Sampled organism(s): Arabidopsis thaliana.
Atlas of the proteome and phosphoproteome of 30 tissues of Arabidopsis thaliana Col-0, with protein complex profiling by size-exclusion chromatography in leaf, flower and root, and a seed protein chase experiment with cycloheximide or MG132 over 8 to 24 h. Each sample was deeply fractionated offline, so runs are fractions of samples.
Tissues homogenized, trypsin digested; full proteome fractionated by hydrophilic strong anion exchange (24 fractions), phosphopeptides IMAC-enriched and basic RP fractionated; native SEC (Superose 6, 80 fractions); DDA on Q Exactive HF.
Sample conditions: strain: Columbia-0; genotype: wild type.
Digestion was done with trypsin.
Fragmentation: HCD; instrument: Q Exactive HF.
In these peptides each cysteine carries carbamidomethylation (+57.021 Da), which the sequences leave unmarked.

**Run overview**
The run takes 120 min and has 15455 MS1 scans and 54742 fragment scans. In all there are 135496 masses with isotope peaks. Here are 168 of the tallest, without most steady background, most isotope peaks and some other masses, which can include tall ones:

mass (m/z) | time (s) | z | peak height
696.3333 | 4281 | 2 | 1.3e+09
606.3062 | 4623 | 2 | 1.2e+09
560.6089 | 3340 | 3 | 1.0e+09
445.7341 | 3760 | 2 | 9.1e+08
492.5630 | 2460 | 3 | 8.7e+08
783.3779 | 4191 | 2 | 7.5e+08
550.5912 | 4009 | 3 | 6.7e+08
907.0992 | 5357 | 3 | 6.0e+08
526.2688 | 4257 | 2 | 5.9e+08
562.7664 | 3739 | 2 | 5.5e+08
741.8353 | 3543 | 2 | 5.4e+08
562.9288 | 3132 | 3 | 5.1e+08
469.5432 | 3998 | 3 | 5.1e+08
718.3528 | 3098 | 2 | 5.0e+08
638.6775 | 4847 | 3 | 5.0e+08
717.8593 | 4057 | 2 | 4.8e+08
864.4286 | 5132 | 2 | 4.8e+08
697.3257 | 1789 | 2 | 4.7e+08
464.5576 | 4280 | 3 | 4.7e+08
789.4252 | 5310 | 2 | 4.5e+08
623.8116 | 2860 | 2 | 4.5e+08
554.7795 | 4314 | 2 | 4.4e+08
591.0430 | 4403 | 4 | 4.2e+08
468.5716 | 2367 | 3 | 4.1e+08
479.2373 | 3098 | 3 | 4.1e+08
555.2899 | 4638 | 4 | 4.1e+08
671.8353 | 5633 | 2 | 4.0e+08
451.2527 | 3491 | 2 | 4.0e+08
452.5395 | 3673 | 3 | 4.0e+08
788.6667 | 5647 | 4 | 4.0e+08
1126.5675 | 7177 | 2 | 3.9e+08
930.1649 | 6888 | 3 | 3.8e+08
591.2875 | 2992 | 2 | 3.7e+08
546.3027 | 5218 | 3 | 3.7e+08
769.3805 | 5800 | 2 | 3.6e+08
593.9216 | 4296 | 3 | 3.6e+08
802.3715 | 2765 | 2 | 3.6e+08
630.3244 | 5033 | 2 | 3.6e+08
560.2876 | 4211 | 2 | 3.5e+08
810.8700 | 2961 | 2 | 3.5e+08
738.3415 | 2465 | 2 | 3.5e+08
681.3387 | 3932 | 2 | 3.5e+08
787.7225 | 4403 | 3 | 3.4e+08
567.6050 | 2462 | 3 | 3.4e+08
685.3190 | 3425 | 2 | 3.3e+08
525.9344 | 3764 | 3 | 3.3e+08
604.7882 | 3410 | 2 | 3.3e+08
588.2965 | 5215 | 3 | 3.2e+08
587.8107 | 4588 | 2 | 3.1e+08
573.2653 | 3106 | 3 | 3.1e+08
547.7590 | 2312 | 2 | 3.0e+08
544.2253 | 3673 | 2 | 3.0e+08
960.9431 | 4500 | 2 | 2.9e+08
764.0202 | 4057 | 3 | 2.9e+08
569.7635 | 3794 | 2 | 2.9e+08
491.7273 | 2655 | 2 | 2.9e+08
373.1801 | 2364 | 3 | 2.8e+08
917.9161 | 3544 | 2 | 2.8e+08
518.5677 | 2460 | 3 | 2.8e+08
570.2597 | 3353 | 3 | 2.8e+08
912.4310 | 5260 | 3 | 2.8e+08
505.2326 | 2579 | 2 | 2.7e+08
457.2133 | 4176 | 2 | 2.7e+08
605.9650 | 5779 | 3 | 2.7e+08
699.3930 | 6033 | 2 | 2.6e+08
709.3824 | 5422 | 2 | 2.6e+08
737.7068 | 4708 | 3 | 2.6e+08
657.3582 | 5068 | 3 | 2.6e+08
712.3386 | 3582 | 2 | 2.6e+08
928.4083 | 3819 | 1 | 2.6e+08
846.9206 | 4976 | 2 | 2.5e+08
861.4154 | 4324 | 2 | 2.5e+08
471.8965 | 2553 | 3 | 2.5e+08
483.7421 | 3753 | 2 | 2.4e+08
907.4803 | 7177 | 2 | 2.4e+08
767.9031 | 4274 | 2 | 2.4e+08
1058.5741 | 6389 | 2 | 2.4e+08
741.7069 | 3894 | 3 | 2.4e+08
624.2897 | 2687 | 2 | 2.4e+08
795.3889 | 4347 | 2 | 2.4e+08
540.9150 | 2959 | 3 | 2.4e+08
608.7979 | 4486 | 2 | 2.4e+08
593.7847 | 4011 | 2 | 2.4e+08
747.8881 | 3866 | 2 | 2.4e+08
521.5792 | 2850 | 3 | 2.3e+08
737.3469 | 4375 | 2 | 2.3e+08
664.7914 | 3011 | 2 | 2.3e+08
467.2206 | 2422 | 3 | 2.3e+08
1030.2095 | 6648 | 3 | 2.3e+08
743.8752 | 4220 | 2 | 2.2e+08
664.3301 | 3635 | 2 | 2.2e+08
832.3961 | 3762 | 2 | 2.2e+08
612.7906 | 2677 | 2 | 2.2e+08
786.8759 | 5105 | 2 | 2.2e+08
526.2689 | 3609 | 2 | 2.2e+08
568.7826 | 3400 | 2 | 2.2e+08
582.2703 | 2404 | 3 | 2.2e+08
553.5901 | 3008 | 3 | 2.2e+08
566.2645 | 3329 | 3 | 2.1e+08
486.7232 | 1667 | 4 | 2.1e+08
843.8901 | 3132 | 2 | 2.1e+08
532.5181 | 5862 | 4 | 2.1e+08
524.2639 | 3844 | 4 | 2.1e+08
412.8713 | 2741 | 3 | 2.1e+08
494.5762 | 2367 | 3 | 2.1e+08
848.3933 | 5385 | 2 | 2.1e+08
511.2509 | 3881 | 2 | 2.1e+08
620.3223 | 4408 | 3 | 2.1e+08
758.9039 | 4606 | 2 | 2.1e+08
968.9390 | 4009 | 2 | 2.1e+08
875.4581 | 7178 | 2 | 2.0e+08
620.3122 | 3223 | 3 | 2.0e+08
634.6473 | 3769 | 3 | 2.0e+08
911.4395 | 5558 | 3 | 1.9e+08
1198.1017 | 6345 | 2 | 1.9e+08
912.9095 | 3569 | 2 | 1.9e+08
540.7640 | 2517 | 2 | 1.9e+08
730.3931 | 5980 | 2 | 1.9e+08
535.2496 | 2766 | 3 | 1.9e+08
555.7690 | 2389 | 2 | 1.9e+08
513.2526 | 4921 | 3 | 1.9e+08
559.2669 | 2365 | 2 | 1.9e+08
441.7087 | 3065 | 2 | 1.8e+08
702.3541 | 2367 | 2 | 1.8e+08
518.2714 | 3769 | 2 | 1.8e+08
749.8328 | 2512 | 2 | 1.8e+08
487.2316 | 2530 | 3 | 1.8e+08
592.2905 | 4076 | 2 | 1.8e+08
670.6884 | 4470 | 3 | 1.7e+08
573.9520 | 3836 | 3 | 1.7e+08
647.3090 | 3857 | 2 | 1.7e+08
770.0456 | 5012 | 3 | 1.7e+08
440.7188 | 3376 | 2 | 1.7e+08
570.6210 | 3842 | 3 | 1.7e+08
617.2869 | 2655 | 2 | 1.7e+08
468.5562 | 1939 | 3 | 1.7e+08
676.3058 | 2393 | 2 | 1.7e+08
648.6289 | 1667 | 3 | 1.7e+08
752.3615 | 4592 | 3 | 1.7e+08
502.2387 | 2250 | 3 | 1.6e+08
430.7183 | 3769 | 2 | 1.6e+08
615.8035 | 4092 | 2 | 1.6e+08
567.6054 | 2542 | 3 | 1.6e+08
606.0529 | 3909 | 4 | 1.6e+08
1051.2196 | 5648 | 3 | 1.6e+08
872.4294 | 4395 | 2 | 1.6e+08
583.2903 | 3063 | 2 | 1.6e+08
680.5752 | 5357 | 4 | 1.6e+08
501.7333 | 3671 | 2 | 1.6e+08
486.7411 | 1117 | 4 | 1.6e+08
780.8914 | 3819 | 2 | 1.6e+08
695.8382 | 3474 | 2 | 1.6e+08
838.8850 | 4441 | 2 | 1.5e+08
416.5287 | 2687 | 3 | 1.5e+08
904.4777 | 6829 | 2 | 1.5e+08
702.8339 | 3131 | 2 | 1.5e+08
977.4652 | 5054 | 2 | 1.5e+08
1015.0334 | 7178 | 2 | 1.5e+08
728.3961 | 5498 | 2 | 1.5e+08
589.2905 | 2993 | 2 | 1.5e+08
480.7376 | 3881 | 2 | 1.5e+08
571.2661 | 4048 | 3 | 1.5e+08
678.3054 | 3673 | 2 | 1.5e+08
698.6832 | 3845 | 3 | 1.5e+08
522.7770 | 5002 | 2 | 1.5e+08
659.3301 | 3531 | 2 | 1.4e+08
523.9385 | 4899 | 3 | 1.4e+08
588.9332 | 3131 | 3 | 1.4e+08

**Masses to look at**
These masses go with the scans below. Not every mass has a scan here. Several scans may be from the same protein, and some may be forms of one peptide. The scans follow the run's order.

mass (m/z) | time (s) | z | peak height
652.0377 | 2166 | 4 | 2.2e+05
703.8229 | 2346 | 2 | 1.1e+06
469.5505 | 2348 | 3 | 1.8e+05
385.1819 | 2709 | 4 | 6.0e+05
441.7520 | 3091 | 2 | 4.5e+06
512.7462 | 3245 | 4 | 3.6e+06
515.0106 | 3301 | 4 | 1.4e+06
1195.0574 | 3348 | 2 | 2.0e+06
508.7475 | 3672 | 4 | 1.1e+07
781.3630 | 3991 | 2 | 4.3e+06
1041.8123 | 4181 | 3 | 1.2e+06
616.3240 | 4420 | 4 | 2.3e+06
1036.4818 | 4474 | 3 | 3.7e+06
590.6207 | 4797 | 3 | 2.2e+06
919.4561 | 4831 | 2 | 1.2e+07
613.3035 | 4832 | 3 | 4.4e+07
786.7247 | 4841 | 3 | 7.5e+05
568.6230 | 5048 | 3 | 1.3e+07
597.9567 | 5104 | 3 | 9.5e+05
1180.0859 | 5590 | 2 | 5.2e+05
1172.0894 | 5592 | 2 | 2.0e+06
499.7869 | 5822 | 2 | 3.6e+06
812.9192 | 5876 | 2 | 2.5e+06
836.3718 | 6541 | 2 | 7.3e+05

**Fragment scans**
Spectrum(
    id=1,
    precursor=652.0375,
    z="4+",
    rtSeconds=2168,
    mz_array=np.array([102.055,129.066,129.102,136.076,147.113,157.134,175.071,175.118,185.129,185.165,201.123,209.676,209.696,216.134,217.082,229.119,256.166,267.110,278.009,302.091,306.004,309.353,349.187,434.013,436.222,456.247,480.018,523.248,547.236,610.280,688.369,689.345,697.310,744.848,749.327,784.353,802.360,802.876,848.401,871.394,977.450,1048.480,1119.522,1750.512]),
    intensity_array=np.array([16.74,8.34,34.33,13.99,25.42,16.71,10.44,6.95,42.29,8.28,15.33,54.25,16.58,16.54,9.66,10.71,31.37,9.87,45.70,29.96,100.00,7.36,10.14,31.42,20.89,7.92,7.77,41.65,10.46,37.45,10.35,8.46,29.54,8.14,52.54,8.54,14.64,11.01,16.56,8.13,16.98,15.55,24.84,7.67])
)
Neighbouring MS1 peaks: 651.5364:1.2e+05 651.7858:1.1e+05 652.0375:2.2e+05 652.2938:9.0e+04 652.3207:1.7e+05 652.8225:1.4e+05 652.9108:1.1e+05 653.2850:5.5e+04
Peptide: SKIIMDPEKSEDDDESSSSSSSSR as its M+2 isotope
Reliability: very likely
Other contenders: none in contention
Protein: SEC12-like protein 2 (STL2P, Q39221)
Fragment assignments: y1 at 175.12, y3 at 349.19, y4 at 436.22, y5 at 523.25, y6 at 610.28, y7 at 697.31, y8 at 784.35, b2 at 216.13, b6 at 688.37, b13++ at 744.85, b14++ at 802.36, imm. E at 102.06

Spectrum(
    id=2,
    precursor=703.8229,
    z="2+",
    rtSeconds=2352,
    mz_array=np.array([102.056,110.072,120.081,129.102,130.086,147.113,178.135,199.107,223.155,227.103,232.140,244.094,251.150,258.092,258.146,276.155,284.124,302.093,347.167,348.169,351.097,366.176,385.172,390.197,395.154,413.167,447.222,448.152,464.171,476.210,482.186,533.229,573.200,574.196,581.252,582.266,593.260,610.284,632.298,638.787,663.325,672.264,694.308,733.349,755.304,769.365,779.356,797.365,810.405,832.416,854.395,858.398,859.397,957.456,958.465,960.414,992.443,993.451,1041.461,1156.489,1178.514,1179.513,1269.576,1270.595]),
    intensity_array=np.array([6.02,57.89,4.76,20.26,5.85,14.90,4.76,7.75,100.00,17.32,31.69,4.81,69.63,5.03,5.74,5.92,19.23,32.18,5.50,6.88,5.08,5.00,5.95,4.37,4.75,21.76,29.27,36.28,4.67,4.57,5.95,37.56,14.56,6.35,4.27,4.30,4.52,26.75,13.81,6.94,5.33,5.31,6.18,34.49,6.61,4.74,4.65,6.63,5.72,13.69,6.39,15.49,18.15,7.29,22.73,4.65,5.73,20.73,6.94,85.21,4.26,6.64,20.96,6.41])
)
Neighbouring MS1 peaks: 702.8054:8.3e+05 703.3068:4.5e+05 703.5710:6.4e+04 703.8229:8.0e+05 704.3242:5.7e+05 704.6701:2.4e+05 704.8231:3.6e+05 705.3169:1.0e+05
Peptide: HIDCASIYGNEK
Reliability: near certain
Other contenders: none in contention
Protein: Aldo-keto reductase family 4 member C8 (AKR4C8, O80944)
Fragment assignments: y1 at 147.11, y2 at 276.16, y3 at 390.20, y4 at 447.22, y5 at 610.28, y7 at 810.41, y9 at 1041.46, y10 at 1156.49, y11 at 1269.58, b2 at 251.15, b3 at 366.18, b7 at 797.37, b8 at 960.41, y1-H2O at 129.10, y1-NH3 at 130.09, y2-H2O at 258.15, y5-NH3 at 593.26, b3-H2O at 348.17, b7-H2O at 779.36, a2 at 223.16, a7 at 769.37, internal NE at 244.09, imm. E at 102.06, imm. H at 110.07

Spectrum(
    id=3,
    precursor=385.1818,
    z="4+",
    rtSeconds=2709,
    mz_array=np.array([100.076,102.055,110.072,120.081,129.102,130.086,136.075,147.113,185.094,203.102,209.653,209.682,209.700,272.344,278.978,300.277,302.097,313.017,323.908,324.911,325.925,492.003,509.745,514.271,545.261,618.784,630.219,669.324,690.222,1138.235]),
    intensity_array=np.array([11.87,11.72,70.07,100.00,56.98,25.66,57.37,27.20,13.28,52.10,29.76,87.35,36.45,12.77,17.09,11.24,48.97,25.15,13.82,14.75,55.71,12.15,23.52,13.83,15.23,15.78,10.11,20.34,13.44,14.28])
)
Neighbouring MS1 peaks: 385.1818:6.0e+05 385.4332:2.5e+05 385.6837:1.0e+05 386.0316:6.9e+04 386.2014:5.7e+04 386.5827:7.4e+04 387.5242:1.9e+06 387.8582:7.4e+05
Peptide: ATEFAHETHGFYK
Reliability: very likely
Other contenders: none in contention
Protein: Aldo-keto reductase family 4 member C8 (AKR4C8, O80944)
Fragment assignments: y1 at 147.11, y4 at 514.27, y8++ at 509.75, y9++ at 545.26, y10++ at 618.78, y1-H2O at 129.10, y1-NH3 at 130.09, imm. E at 102.06, imm. H at 110.07, imm. F at 120.08, imm. Y at 136.08

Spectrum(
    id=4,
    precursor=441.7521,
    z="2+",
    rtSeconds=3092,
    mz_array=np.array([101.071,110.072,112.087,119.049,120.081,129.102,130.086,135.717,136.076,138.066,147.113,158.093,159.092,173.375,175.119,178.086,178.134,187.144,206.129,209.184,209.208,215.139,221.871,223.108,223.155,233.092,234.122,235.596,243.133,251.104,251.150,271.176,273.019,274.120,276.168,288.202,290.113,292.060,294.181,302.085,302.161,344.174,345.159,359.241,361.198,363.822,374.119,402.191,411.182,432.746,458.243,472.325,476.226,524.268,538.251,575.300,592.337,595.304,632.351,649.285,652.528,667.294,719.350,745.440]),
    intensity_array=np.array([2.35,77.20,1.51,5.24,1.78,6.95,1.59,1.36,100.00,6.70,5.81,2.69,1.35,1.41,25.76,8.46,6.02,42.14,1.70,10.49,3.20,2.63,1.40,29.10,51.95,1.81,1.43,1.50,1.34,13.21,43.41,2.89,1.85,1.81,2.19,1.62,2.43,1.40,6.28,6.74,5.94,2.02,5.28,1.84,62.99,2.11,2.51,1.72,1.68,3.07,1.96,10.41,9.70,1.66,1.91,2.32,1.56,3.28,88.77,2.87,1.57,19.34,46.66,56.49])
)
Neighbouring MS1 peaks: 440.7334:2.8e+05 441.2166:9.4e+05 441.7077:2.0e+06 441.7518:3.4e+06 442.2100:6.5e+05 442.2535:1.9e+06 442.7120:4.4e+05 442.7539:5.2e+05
Peptide: HLCLAIR
Reliability: near certain
Other contenders: none in contention
Protein: Probable histone H2A.5 (At5g27670, Q94F49)
Fragment assignments: y1 at 175.12, y2 at 288.20, y3 at 359.24, y4 at 472.33, y5 at 632.35, y6 at 745.44, b2 at 251.15, b3 at 411.18, b4 at 524.27, b5 at 595.30, y1-NH3 at 158.09, y2-NH3 at 271.18, a2 at 223.16, precursor-H2O++ at 432.75, internal LC at 274.12, internal CLA at 345.16, internal LCLA at 458.24, imm. H at 110.07, imm. R-NH3 at 112.09

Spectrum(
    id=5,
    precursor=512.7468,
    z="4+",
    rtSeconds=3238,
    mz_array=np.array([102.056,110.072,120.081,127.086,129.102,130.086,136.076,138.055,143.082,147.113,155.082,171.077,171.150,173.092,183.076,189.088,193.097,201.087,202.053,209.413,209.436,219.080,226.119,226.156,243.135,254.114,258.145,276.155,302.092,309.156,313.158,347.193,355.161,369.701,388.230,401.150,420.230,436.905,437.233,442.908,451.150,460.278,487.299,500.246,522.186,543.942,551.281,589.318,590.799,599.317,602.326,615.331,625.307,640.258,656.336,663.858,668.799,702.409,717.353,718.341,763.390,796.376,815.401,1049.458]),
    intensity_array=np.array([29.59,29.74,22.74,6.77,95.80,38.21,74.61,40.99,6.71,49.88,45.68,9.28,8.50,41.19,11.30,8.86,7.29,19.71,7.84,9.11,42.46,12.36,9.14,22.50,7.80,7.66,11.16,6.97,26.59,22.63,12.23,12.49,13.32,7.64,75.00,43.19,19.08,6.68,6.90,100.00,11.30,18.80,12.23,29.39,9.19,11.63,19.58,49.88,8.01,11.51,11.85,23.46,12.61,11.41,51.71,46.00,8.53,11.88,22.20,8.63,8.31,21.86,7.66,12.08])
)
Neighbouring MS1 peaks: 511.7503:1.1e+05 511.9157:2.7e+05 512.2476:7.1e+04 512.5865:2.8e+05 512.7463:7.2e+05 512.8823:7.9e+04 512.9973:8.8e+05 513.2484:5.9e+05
Peptide: EAAM(ox)STDPKFDHIELAEK
Reliability: near certain
Other contenders: none in contention
Protein: Heat shock 70 kDa protein 14 (HSP70-14, Q9S7C0)
Fragment assignments: y1 at 147.11, y2 at 276.16, y3 at 347.19, y4 at 460.28, y5 at 589.32, y6 at 702.41, y7++ at 420.23, y9++ at 551.28, y10++ at 615.33, y11++ at 663.86, y11+++ at 442.91, y14++ at 815.40, y14+++ at 543.94, b2 at 201.09, y1-H2O at 129.10, y1-NH3 at 130.09, y2-H2O at 258.15, y13-NH3++ at 763.39, b2-H2O at 183.08, b3-H2O at 254.11, b4-CH4SO at 355.16, b4-H2O at 401.15, a1 at 102.06, a2 at 173.09, internal AA at 143.08, internal ST-H2O at 171.08, internal ST at 189.09, internal AM(ox) at 219.08, internal PK at 226.16, internal IE at 243.14, internal M(ox)STD at 451.15, internal PKFDH at 625.31, imm. H at 110.07, imm. F at 120.08

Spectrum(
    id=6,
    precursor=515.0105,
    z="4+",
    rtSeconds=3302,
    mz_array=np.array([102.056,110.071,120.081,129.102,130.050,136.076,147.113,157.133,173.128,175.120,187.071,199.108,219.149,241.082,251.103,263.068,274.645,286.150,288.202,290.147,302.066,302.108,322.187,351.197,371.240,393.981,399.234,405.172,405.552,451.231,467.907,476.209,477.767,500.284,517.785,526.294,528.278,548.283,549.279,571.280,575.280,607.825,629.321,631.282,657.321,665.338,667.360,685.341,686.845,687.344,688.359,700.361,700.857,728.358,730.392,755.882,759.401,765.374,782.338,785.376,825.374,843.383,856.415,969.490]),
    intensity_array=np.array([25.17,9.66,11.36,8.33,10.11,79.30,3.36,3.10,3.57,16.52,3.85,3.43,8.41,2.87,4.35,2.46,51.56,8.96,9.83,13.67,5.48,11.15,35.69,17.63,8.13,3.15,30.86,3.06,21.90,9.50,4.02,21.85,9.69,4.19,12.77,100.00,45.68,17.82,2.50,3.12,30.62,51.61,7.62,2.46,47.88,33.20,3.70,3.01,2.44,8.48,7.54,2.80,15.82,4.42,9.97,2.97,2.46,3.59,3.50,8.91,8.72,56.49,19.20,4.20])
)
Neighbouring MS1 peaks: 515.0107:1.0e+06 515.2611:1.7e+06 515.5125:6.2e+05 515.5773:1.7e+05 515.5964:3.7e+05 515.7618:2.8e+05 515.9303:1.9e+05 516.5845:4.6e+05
Peptide: RELEEADYPLRHPEFR
Reliability: near certain
Other contenders: none in contention
Protein: Serine/threonine protein phosphatase 2A 55 kDa regulatory subunit B alpha isoform (PP2AB1, Q38821)
Fragment assignments: y1 at 175.12, y2 at 322.19, y3 at 451.23, y4 at 548.28, y4++ at 274.65, y5 at 685.34, y7++ at 477.77, y8++ at 526.29, y8+++ at 351.20, y9++ at 607.83, y9+++ at 405.55, y10++ at 665.34, y11++ at 700.86, y12++ at 765.37, b2 at 286.15, b3 at 399.23, b4 at 528.28, b5 at 657.32, b6 at 728.36, b7 at 843.38, b11++ at 686.85, y8-NH3++ at 517.79, b7-H2O at 825.37, a3 at 371.24, a4 at 500.28, a5 at 629.32, a6 at 700.36, internal AD at 187.07, imm. E at 102.06, imm. H at 110.07, imm. F at 120.08, imm. Y at 136.08

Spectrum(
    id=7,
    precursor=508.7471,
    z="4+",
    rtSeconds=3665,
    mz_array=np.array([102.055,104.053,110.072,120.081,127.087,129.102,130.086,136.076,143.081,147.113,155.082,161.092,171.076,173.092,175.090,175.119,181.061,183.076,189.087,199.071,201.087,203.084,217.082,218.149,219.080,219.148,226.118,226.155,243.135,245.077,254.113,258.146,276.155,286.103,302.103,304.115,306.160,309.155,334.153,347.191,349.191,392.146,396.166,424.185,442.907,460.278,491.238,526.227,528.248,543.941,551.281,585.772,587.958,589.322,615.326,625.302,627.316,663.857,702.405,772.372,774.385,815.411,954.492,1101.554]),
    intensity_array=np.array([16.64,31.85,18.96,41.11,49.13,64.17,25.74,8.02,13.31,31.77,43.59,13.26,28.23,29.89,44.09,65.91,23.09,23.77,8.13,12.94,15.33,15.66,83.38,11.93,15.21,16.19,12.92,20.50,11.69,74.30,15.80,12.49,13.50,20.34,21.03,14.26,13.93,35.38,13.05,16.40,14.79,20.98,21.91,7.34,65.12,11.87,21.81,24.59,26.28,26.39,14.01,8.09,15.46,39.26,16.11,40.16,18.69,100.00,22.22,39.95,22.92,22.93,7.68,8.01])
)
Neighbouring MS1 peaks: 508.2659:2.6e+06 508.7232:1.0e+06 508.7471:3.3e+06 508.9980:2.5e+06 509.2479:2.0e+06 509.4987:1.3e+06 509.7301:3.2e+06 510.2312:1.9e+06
Compared with scan 5, this peptide measures about 16.00 Da lighter. Recurring here: scan 5's y5, y6, y9++, y10++, y11++, y11+++, y14++ and y14+++.
Peptide: EAAMSTDPKFDHIELAEK
Reliability: near certain
Other contenders: none in contention
Protein: Heat shock 70 kDa protein 14 (HSP70-14, Q9S7C0)
Fragment assignments: y1 at 147.11, y2 at 276.16, y3 at 347.19, y4 at 460.28, y5 at 589.32, y6 at 702.41, y8 at 954.49, y9 at 1101.55, y9++ at 551.28, y10++ at 615.33, y11++ at 663.86, y11+++ at 442.91, y14++ at 815.41, y14+++ at 543.94, b2 at 201.09, y1-H2O at 129.10, y1-NH3 at 130.09, y2-H2O at 258.15, b2-H2O at 183.08, b3-H2O at 254.11, a1 at 102.06, a2 at 173.09, internal STD-H2O at 286.10, internal STD at 304.12, imm. M at 104.05, imm. H at 110.07, imm. F at 120.08

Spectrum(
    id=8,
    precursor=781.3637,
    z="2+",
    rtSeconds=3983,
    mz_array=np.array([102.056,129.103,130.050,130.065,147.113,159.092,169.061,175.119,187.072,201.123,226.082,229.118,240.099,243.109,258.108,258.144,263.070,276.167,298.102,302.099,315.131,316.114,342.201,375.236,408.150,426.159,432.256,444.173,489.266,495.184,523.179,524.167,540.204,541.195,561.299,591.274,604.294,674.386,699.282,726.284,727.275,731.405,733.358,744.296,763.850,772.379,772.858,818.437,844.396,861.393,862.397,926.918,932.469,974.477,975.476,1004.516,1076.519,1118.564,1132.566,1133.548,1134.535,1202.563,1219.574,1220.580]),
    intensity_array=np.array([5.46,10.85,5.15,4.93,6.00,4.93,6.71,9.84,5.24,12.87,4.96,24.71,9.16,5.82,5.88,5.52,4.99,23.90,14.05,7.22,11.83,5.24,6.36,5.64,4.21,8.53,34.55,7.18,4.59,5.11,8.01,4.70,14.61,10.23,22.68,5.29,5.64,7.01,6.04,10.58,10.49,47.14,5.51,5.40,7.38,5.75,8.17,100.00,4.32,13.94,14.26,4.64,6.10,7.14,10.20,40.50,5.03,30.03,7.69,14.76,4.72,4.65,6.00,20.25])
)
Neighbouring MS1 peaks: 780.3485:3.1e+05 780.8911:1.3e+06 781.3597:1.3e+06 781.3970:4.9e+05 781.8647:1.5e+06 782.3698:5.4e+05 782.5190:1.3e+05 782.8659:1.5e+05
Peptide: EGEQNWSGLEGVTR
Reliability: near certain
Other contenders: none in contention
Protein: Probable protein phosphatase 2C 1 (PPC6-6, Q9LR65)
Fragment assignments: y1 at 175.12, y2 at 276.17, y3 at 375.24, y4 at 432.26, y5 at 561.30, y6 at 674.39, y7 at 731.41, y8 at 818.44, y9 at 1004.52, y10 at 1118.56, b2 at 187.07, b3 at 316.11, b4 at 444.17, b6 at 744.30, b2-H2O at 169.06, b3-H2O at 298.10, b4-H2O at 426.16, b5-H2O at 540.20, b5-NH3 at 541.20, b6-H2O at 726.28, b6-NH3 at 727.28, a1 at 102.06, precursor-NH3++ at 772.86, internal VT at 201.12, internal EQ-H2O at 240.10, internal QN at 243.11, internal EQ at 258.11, internal SGL at 258.14, internal GEQ at 315.13, imm. W at 159.09
Likely co-fragmented peptide: IDLSGTIEQDDVQK/2 at m/z 780.89, with y1 at 147.11, b2 at 229.12, b3 at 342.20, y4 at 489.27, y5 at 604.29, y7 at 861.39, y8 at 974.48, y11 at 1219.57

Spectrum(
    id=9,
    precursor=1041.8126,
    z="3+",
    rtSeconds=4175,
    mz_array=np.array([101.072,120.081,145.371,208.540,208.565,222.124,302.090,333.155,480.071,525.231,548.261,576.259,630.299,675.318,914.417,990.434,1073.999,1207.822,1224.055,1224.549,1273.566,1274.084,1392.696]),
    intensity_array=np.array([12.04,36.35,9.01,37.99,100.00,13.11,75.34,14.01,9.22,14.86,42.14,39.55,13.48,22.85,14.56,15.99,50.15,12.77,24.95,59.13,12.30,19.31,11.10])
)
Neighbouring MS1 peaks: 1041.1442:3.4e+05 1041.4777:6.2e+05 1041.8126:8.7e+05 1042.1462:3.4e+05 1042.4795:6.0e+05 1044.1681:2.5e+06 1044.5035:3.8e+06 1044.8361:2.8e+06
Peptide: FGQGWVGENPAGPEEDDSQKQNILM(ox)SSGK as its M+2 isotope
Reliability: long shot
Other contenders: FGQGWVGENPAGPEEDDSQKQNLLM(ox)SSGK as its M+2 isotope (long shot)
Protein: Bromo domain-containing protein (C24_LOCUS2110, A0A5S9VDK4), if the peptide is right
Fragment assignments for the first candidate: y5 at 525.23, y20++ at 1074.00, y23++ at 1224.06, y24++ at 1273.57, b3 at 333.16, b5 at 576.26, b6 at 675.32, a5 at 548.26, imm. F at 120.08, y23++ M+1 at 1224.55

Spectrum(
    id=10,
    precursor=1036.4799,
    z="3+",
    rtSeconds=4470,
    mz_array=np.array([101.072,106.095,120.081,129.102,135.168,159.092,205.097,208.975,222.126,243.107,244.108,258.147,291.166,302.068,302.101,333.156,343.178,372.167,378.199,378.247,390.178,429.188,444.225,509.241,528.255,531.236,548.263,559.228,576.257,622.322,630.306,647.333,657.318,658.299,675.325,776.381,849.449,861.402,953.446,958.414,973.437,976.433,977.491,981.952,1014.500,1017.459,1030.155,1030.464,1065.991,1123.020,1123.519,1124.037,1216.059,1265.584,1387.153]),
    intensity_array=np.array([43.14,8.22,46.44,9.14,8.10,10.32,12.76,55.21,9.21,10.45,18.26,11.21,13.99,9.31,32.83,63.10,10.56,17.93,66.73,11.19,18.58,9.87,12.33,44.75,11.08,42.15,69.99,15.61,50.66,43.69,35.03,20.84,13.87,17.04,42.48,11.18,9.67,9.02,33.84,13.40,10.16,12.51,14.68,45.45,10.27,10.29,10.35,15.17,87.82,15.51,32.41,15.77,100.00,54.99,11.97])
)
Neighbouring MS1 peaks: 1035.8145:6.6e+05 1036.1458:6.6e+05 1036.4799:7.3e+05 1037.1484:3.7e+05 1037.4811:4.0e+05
Peptide: FGQGWVGENPAGPEEDDSQKQNILMSSGK as its M+2 isotope
Reliability: toss-up
Other contenders: FGQGWVGENPAGPEEDDSQKQNLLMSSGK as its M+2 isotope (toss-up)
Protein: Bromo domain-containing protein (C24_LOCUS2110, A0A5S9VDK4)
Fragment assignments for the first candidate: y3 at 291.17, y4 at 378.20, y5 at 509.24, y6 at 622.32, y8 at 849.45, y9 at 977.49, y17++ at 953.45, y18++ at 981.95, y19++ at 1017.46, y20++ at 1065.99, y21++ at 1123.02, y23++ at 1216.06, y24++ at 1265.58, y26++ at 1387.15, b2 at 205.10, b3 at 333.16, b4 at 390.18, b5 at 576.26, b6 at 675.33, b8 at 861.40, y1-H2O at 129.10, y18-NH3++ at 973.44, b4-H2O at 372.17, b5-NH3 at 559.23, b6-H2O at 657.32, b6-NH3 at 658.30, b9-NH3 at 958.41, a5 at 548.26, a6 at 647.33, precursor-NH3+++ at 1030.16, internal QN at 243.11, internal GW at 244.11, internal GWV at 343.18, internal GQGW at 429.19, imm. Q at 101.07, imm. F at 120.08, imm. W at 159.09, y21++ M+1 at 1123.52

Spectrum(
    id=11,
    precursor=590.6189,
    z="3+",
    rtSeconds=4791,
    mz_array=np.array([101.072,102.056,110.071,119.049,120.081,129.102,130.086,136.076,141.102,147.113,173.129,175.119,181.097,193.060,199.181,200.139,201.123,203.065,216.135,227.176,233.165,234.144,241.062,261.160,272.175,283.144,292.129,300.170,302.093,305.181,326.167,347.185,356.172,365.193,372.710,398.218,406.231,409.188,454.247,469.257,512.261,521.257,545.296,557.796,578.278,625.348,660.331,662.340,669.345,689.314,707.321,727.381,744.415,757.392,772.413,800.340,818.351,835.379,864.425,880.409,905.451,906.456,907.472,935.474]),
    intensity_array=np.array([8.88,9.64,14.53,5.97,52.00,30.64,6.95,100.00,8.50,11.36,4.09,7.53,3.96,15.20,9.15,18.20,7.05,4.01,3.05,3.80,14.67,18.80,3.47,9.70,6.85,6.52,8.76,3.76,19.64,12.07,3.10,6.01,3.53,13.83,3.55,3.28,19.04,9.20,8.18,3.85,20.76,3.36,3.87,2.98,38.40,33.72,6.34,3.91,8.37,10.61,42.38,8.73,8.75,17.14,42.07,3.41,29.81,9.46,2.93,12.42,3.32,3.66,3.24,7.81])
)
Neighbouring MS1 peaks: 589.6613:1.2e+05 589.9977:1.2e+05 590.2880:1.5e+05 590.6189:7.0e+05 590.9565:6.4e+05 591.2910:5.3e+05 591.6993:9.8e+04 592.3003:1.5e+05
Peptide: NIHFLFYQEGDTASK
Reliability: near certain
Other contenders: none in contention
Protein: Probable serine/threonine-protein kinase WNK6 (WNK6, Q8S8Y8)
Fragment assignments: y1 at 147.11, y2 at 234.14, y3 at 305.18, y4 at 406.23, y5 at 521.26, y6 at 578.28, y7 at 707.32, y8 at 835.38, b3 at 365.19, b4 at 512.26, b5 at 625.35, b6 at 772.41, b7 at 935.47, y1-H2O at 129.10, y1-NH3 at 130.09, y2-H2O at 216.14, y7-H2O at 689.31, y8-NH3 at 818.35, y8-H2O++ at 409.19, b3-H2O at 347.19, a2 at 200.14, a6 at 744.42, internal FL-CO at 233.17, internal FL at 261.16, internal YQ at 292.13, internal IHF at 398.22, imm. Q at 101.07, imm. E at 102.06, imm. H at 110.07, imm. F at 120.08, imm. Y at 136.08

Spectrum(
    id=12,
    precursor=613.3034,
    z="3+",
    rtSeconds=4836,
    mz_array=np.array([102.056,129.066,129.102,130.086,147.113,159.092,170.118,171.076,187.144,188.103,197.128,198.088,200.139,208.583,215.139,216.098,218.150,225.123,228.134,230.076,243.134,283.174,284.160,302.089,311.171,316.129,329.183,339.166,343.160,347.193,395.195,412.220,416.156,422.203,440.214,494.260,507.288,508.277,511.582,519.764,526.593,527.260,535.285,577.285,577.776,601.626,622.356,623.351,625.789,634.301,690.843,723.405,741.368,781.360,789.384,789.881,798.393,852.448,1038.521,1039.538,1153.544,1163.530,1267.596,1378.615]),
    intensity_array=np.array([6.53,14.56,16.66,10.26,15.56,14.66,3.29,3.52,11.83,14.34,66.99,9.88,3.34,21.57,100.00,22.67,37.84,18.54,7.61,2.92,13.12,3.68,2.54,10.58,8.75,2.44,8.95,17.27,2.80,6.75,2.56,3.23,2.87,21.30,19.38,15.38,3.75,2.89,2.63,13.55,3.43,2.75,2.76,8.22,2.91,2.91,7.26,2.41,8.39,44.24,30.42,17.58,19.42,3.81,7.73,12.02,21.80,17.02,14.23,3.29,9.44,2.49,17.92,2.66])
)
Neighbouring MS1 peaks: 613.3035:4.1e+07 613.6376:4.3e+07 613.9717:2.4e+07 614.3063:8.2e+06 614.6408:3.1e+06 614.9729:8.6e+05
Peptide: EINTLNDWETKFEAK
Reliability: near certain
Other contenders: none in contention
Protein: Probable steroid-binding protein 3 (MP3, Q9SK39)
Fragment assignments: y1 at 147.11, y2 at 218.15, y3 at 347.19, y4 at 494.26, y5 at 622.36, y6 at 723.41, y7 at 852.45, y8 at 1038.52, y8++ at 519.76, y9 at 1153.54, y9++ at 577.29, y10 at 1267.60, y10++ at 634.30, y11++ at 690.84, y12++ at 741.37, y13++ at 798.39, b2 at 243.13, y1-H2O at 129.10, y1-NH3 at 130.09, y2-H2O at 200.14, y10-NH3++ at 625.79, y13-H2O++ at 789.38, y13-NH3++ at 789.88, b2-H2O at 225.12, b3-H2O at 339.17, b4-H2O at 440.21, a1 at 102.06, a2 at 215.14, a3 at 329.18, internal NT-CO at 188.10, internal NT-H2O at 198.09, internal NT at 216.10, internal IN at 228.13, internal ND at 230.08, internal WE at 316.13, internal LND at 343.16, internal NDW at 416.16, imm. W at 159.09

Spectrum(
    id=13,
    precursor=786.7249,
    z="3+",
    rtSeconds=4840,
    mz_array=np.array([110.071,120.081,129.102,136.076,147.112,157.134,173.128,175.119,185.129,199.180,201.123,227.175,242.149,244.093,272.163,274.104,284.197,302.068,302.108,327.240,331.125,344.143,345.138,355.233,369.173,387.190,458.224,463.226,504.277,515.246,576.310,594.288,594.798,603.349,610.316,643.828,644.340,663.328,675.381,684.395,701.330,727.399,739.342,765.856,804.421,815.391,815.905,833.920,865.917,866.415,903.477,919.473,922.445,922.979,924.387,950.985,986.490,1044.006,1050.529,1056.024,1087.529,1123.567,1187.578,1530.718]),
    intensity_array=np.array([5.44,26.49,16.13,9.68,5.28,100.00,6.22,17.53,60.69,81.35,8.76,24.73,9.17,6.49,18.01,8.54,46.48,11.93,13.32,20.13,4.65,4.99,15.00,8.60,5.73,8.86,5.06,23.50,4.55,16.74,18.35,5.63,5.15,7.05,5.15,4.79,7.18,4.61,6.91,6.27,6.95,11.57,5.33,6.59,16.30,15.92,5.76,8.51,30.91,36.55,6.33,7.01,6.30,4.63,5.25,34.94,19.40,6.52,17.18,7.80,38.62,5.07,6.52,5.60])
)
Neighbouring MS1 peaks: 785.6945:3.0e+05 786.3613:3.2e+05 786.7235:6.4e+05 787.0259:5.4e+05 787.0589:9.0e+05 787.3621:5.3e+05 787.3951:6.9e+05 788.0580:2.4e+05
Peptide: ALSDAGLTVEDVHM(ox)VEVIGSGSR
Reliability: near certain
Other contenders: none in contention
Protein: Heat shock 70 kDa protein 14 (HSP70-14, Q9S7C0)
Fragment assignments: y1 at 175.12, y5 at 463.23, y6 at 576.31, y7 at 675.38, y8 at 804.42, y9 at 903.48, y10 at 1050.53, y11 at 1187.58, y11++ at 594.29, y12++ at 643.83, y13++ at 701.33, y14 at 1530.72, y14++ at 765.86, y15++ at 815.39, y16++ at 865.92, y18++ at 950.99, y19++ at 986.49, y20++ at 1044.01, y21++ at 1087.53, b2 at 185.13, b3 at 272.16, b4 at 387.19, b5 at 458.22, b6 at 515.25, y16-CH4SO++ at 833.92, b4-H2O at 369.17, b7-H2O at 610.32, a2 at 157.13, internal LS-CO at 173.13, internal LS at 201.12, internal AGL at 242.15, internal DAG at 244.09, internal SDA at 274.10, internal SDAG at 331.13, internal VED at 344.14, imm. H at 110.07, y16++ M+1 at 866.42

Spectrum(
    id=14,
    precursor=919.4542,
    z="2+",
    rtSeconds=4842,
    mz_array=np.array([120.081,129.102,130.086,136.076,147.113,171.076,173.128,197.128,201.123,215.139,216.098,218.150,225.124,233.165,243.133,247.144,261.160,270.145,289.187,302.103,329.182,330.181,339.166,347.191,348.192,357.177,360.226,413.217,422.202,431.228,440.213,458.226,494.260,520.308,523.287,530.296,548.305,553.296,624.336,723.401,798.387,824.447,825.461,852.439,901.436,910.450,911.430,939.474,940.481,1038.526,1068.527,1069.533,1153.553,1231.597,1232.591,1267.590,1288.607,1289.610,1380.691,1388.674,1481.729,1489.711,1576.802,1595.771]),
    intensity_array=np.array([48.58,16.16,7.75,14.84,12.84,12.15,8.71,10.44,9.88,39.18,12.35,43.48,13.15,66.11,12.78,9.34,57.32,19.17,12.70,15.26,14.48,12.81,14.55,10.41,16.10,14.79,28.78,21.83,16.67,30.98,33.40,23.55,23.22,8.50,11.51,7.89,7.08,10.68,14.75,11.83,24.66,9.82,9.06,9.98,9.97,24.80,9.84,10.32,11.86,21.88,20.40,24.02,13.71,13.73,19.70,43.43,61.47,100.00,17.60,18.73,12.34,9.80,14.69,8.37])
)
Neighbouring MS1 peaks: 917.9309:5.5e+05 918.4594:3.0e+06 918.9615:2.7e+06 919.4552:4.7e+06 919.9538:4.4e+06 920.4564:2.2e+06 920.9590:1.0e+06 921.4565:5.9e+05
Same neutral mass as scan 12, in a different charge state and at about the same time. Recurring here: scan 12's y3, y4, y6, y7, y8, y9, y10 and y13++.
Peptide: EINTLNDWETKFEAK
Reliability: near certain
Other contenders: none in contention
Protein: Probable steroid-binding protein 3 (MP3, Q9SK39)
Fragment assignments: y1 at 147.11, y2 at 218.15, y3 at 347.19, y4 at 494.26, y6 at 723.40, y7 at 852.44, y8 at 1038.53, y9 at 1153.55, y10 at 1267.59, y11 at 1380.69, y12 at 1481.73, y13 at 1595.77, y13++ at 798.39, b2 at 243.13, b3 at 357.18, b4 at 458.23, y1-H2O at 129.10, y1-NH3 at 130.09, y2-NH3 at 201.12, b2-H2O at 225.12, b3-H2O at 339.17, b4-H2O at 440.21, b5-H2O at 553.30, a2 at 215.14, a3 at 329.18, precursor-H2O++ at 910.45, internal NT at 216.10, imm. F at 120.08
Likely co-fragmented peptide: FLSTVGYEDSLTYAAAK/2 at m/z 918.46, with b2 at 261.16, y3 at 289.19, b3 at 348.19, y4 at 360.23, y5 at 523.29, b5 at 548.31, y6 at 624.34, y8 at 824.45, y9 at 939.47, y10 at 1068.53, y12 at 1288.61

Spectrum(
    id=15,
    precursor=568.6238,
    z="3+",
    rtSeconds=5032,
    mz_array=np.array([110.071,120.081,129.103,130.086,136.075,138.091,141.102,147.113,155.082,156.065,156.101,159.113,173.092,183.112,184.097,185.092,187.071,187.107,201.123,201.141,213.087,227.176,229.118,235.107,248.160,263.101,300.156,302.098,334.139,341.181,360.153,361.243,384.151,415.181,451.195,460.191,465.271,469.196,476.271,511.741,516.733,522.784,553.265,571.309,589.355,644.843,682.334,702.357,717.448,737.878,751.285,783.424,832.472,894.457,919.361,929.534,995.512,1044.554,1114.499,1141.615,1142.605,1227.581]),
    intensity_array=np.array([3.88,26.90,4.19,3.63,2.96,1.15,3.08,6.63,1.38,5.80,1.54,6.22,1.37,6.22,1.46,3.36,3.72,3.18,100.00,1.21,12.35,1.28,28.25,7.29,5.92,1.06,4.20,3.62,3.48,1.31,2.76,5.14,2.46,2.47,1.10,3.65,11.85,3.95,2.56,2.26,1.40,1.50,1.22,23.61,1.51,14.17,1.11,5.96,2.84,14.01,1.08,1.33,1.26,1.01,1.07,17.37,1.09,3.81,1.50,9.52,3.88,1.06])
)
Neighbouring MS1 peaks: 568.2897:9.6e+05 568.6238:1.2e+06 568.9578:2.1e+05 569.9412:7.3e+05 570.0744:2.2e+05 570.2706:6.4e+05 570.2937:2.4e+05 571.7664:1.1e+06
Peptide: unassigned
A peptide near this m/z would explain some peaks: DLADFPDPDKIDLTK/3 at m/z 568.29, with y1 at 147.11, b2 at 229.12, y2 at 248.16, b3 at 300.16, y3 at 361.24, b4 at 415.18, y4 at 476.27, y5 at 589.36, y6 at 717.45, y7 at 832.47, y8 at 929.53, y9 at 1044.55, b10 at 1114.50, y10 at 1141.62

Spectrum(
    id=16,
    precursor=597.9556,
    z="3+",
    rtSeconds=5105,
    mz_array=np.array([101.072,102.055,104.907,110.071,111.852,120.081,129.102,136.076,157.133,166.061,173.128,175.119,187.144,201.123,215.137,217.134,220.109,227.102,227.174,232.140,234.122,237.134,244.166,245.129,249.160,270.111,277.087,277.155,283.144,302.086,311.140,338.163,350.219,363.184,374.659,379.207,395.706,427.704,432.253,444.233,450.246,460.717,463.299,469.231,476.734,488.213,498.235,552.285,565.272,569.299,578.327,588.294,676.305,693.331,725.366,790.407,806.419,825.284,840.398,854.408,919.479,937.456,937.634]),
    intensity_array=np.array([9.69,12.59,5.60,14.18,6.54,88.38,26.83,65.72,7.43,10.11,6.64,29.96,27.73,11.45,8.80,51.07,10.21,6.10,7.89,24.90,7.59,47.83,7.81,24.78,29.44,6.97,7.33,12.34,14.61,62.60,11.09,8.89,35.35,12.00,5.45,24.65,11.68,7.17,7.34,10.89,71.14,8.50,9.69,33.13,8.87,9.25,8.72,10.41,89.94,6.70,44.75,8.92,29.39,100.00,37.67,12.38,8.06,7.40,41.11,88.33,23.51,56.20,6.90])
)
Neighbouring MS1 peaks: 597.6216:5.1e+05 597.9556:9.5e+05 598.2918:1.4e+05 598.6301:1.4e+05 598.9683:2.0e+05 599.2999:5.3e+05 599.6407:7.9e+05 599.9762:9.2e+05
Peptide: VHLLDM(ox)EPFQDAFGR as its M+1 isotope
Reliability: near certain
Other contenders: none in contention
Protein: Nuclear/nucleolar GTPase 2 (NUG2, Q9C923)
Fragment assignments: y1 at 175.12, y2 at 232.14, y3 at 379.21, y4 at 450.25, y5 at 565.27, y5++ at 283.14, y6 at 693.33, y7 at 840.40, y8 at 937.46, y8++ at 469.23, b2 at 237.13, b3 at 350.22, b4 at 463.30, b5 at 578.33, b6 at 725.37, b6++ at 363.18, b7 at 854.41, b7++ at 427.70, y6-NH3 at 676.31, y6-H2O++ at 338.16, y8-NH3++ at 460.72, b7-CH4SO at 790.41, internal PF-CO at 217.13, internal EP at 227.10, internal LL at 227.17, internal PF at 245.13, internal M(ox)E at 277.09, internal PFQD at 488.21, imm. Q at 101.07, imm. E at 102.06, imm. H at 110.07, imm. F at 120.08

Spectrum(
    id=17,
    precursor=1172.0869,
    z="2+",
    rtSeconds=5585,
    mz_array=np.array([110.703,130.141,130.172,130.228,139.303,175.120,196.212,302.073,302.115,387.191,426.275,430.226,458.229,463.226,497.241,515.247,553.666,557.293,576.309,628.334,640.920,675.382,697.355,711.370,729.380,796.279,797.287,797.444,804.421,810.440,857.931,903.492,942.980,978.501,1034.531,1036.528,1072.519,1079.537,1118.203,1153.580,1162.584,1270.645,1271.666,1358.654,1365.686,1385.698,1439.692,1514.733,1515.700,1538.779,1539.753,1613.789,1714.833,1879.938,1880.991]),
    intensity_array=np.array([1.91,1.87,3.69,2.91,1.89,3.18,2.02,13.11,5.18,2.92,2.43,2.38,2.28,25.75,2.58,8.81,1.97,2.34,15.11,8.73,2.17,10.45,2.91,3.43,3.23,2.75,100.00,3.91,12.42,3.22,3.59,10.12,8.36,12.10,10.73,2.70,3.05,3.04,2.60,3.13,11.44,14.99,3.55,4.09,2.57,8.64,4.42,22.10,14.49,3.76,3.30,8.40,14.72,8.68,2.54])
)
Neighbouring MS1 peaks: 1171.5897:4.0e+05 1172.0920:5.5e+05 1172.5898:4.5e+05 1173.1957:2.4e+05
Peptide: ALSDAGLTVEDVHMVEVIGSGSR as its M+1 isotope
Reliability: near certain
Other contenders: none in contention
Protein: Heat shock 70 kDa protein 14 (HSP70-14, Q9S7C0)
Fragment assignments: y1 at 175.12, y5 at 463.23, y6 at 576.31, y7 at 675.38, y8 at 804.42, y9 at 903.49, y10 at 1034.53, y12 at 1270.65, y13 at 1385.70, y14 at 1514.73, y15 at 1613.79, y16 at 1714.83, y16++ at 857.93, y18++ at 942.98, y19++ at 978.50, y21++ at 1079.54, b4 at 387.19, b5 at 458.23, b6 at 515.25, b7 at 628.33, b8 at 729.38, b11 at 1072.52, b14 at 1439.69, b15 at 1538.78, b18 at 1879.94, b6-H2O at 497.24, b8-H2O at 711.37, b9-H2O at 810.44, b12-H2O at 1153.58, precursor-H2O++ at 1162.58

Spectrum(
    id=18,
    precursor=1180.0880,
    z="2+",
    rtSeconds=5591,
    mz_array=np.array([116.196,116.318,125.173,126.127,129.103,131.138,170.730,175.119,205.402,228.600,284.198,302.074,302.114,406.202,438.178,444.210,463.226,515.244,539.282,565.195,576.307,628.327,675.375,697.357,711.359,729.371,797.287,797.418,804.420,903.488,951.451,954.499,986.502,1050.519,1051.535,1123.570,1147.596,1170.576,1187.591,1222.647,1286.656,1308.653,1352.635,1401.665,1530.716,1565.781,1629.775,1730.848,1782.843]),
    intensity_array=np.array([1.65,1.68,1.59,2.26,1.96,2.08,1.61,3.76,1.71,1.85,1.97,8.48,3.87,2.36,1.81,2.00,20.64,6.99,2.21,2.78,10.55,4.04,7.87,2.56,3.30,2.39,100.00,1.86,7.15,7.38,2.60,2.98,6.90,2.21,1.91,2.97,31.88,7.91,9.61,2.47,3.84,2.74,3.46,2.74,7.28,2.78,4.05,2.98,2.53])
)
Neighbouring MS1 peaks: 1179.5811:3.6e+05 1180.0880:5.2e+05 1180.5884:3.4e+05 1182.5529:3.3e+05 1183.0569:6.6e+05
Peptide: ALSDAGLTVEDVHM(ox)VEVIGSGSR as its M+1 isotope
Reliability: near certain
Other contenders: none in contention
Protein: Heat shock 70 kDa protein 14 (HSP70-14, Q9S7C0)
Fragment assignments: y1 at 175.12, y4 at 406.20, y5 at 463.23, y6 at 576.31, y7 at 675.38, y8 at 804.42, y9 at 903.49, y10 at 1050.52, y11 at 1187.59, y12 at 1286.66, y13 at 1401.67, y14 at 1530.72, y15 at 1629.78, y16 at 1730.85, y19++ at 986.50, b6 at 515.24, b7 at 628.33, b8 at 729.37, b13 at 1308.65, b17 at 1782.84, y12-CH4SO at 1222.65, y15-CH4SO at 1565.78, b8-H2O at 711.36, precursor-H2O++ at 1170.58

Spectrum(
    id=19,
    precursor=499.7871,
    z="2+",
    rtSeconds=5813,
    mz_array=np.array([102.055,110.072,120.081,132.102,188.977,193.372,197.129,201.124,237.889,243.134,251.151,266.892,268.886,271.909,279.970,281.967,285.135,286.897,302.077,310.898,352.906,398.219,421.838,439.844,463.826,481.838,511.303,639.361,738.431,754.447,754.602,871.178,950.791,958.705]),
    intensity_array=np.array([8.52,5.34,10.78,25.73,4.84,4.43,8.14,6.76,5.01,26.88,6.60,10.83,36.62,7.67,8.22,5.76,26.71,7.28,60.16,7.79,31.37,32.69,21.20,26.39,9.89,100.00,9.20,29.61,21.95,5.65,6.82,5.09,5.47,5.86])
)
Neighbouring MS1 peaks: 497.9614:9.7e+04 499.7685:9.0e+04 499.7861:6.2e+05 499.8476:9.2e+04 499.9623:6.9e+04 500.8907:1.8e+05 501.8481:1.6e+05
Peptide: FHLIQVEL
Reliability: near certain
Other contenders: none in contention
Protein: Probable galactinol--sucrose galactosyltransferase 6 (RFS6, Q8RX87)
Fragment assignments: y1 at 132.10, b2 at 285.14, b3 at 398.22, b4 at 511.30, b5 at 639.36, b6 at 738.43, y2-H2O at 243.13, imm. E at 102.06, imm. H at 110.07, imm. F at 120.08

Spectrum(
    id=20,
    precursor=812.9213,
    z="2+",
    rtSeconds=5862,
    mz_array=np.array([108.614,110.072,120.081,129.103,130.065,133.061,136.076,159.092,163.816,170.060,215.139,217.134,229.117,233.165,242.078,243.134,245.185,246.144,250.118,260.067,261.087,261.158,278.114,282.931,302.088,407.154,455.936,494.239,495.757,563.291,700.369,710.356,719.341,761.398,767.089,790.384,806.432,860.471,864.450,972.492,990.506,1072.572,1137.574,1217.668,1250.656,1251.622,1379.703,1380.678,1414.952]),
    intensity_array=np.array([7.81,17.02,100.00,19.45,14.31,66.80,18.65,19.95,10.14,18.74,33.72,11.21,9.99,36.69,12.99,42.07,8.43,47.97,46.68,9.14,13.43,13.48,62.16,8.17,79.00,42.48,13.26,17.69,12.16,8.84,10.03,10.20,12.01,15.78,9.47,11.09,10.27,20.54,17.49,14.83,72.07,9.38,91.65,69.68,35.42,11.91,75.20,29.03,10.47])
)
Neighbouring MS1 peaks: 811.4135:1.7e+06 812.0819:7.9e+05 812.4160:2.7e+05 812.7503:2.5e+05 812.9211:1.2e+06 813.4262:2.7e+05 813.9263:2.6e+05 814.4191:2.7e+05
Peptide: DAGLHPQASLFIEIN
Reliability: near certain
Other contenders: none in contention
Protein: Plant UBX domain-containing protein 10 (PUX10, Q9M0N1)
Fragment assignments: y1 at 133.06, y2 at 246.14, b5 at 494.24, b7 at 719.34, b8 at 790.38, b10 at 990.51, b10++ at 495.76, b11 at 1137.57, b12 at 1250.66, b13 at 1379.70, y2-NH3 at 229.12, y11-NH3 at 1251.62, b10-H2O at 972.49, internal IE-CO at 215.14, internal LF-CO at 233.17, internal IE at 243.13, internal LF at 261.16, imm. H at 110.07, imm. F at 120.08

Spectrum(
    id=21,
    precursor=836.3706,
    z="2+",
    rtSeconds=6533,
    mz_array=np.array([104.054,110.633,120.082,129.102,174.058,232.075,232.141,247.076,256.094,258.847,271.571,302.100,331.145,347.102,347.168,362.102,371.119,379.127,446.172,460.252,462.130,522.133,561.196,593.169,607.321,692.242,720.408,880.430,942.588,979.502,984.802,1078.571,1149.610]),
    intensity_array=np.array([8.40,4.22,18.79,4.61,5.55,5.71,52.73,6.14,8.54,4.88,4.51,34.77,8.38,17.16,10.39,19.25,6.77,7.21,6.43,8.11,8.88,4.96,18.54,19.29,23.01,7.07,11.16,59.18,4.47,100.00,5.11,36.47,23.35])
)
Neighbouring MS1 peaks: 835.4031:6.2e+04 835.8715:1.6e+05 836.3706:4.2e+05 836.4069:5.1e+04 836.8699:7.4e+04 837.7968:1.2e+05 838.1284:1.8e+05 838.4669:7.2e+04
Peptide: MDDCAVVCLFLDGR as its M+1 isotope
Reliability: near certain
Other contenders: none in contention
Protein: Probable protein phosphatase 2C 1 (PPC6-6, Q9LR65)
Fragment assignments: y2 at 232.14, y3 at 347.17, y4 at 460.25, y5 at 607.32, y6 at 720.41, y7 at 880.43, y8 at 979.50, y9 at 1078.57, y10 at 1149.61, b2 at 247.08, b3 at 362.10, b4 at 522.13, b5 at 593.17, b6 at 692.24, internal CA at 232.08, internal CAV at 331.15, internal DCA at 347.10, internal DCAV at 446.17, internal DDCA at 462.13, imm. M at 104.05, imm. F at 120.08

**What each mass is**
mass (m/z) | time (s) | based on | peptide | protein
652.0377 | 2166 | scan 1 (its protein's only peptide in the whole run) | SKIIMDPEKSEDDDESSSSSSSSR as its M+2 isotope | STL2P (rests on one peptide)
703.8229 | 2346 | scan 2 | HIDCASIYGNEK | AKR4C8
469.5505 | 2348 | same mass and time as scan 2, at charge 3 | HIDCASIYGNEK | AKR4C8
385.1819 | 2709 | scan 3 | ATEFAHETHGFYK | AKR4C8
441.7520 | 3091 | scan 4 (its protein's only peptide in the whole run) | HLCLAIR | At5g27670 (rests on one peptide)
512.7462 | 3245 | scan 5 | EAAM(ox)STDPKFDHIELAEK | HSP70-14
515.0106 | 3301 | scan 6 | RELEEADYPLRHPEFR | PP2AB1
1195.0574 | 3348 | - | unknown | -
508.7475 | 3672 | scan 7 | EAAMSTDPKFDHIELAEK | HSP70-14
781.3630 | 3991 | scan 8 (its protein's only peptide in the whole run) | EGEQNWSGLEGVTR | PPC6-6 (rests on one peptide)
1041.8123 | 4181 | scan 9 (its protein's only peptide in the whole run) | FGQGWVGENPAGPEEDDSQKQNILM(ox)SSGK as its M+2 isotope (only a guess) | Bromo domain-containing protein (A0A5S9VDK4), if the peptide is right (rests on one peptide)
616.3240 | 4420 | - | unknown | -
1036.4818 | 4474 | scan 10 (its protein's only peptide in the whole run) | FGQGWVGENPAGPEEDDSQKQNILMSSGK as its M+2 isotope (I or L uncertain) | Bromo domain-containing protein (A0A5S9VDK4) (rests on one peptide)
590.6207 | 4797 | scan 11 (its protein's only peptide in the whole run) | NIHFLFYQEGDTASK | WNK6 (rests on one peptide)
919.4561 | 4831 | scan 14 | EINTLNDWETKFEAK | MP3
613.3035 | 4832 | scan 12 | EINTLNDWETKFEAK | MP3
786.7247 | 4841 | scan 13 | ALSDAGLTVEDVHM(ox)VEVIGSGSR | HSP70-14
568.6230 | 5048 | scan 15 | unknown | -
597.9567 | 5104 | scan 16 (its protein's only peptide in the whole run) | VHLLDM(ox)EPFQDAFGR as its M+1 isotope | NUG2 (rests on one peptide)
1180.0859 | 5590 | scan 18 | ALSDAGLTVEDVHM(ox)VEVIGSGSR as its M+1 isotope | HSP70-14
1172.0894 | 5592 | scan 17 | ALSDAGLTVEDVHMVEVIGSGSR as its M+1 isotope | HSP70-14
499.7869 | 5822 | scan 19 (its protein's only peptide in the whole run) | FHLIQVEL | RFS6 (rests on one peptide)
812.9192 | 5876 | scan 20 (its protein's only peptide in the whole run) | DAGLHPQASLFIEIN | PUX10 (rests on one peptide)
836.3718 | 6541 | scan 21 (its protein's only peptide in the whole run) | MDDCAVVCLFLDGR as its M+1 isotope | PPC6-6 (rests on one peptide)

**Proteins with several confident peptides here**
- Scans 2 and 3: 2 peptides of Aldo-keto reductase family 4 member C8 (AKR4C8, O80944). These scans cover residues 41-52 and 289-301 of its 311 residues.
- Scans 5, 7, 13, 17 and 18: 2 peptides of Heat shock 70 kDa protein 14 (HSP70-14, Q9S7C0). These scans cover residues 321-343 and 716-733 of its 831 residues.
- Scans 8 and 21: 2 peptides of Probable protein phosphatase 2C 1 (PPC6-6, Q9LR65). These scans cover residues 352-365 and 432-445 of its 462 residues.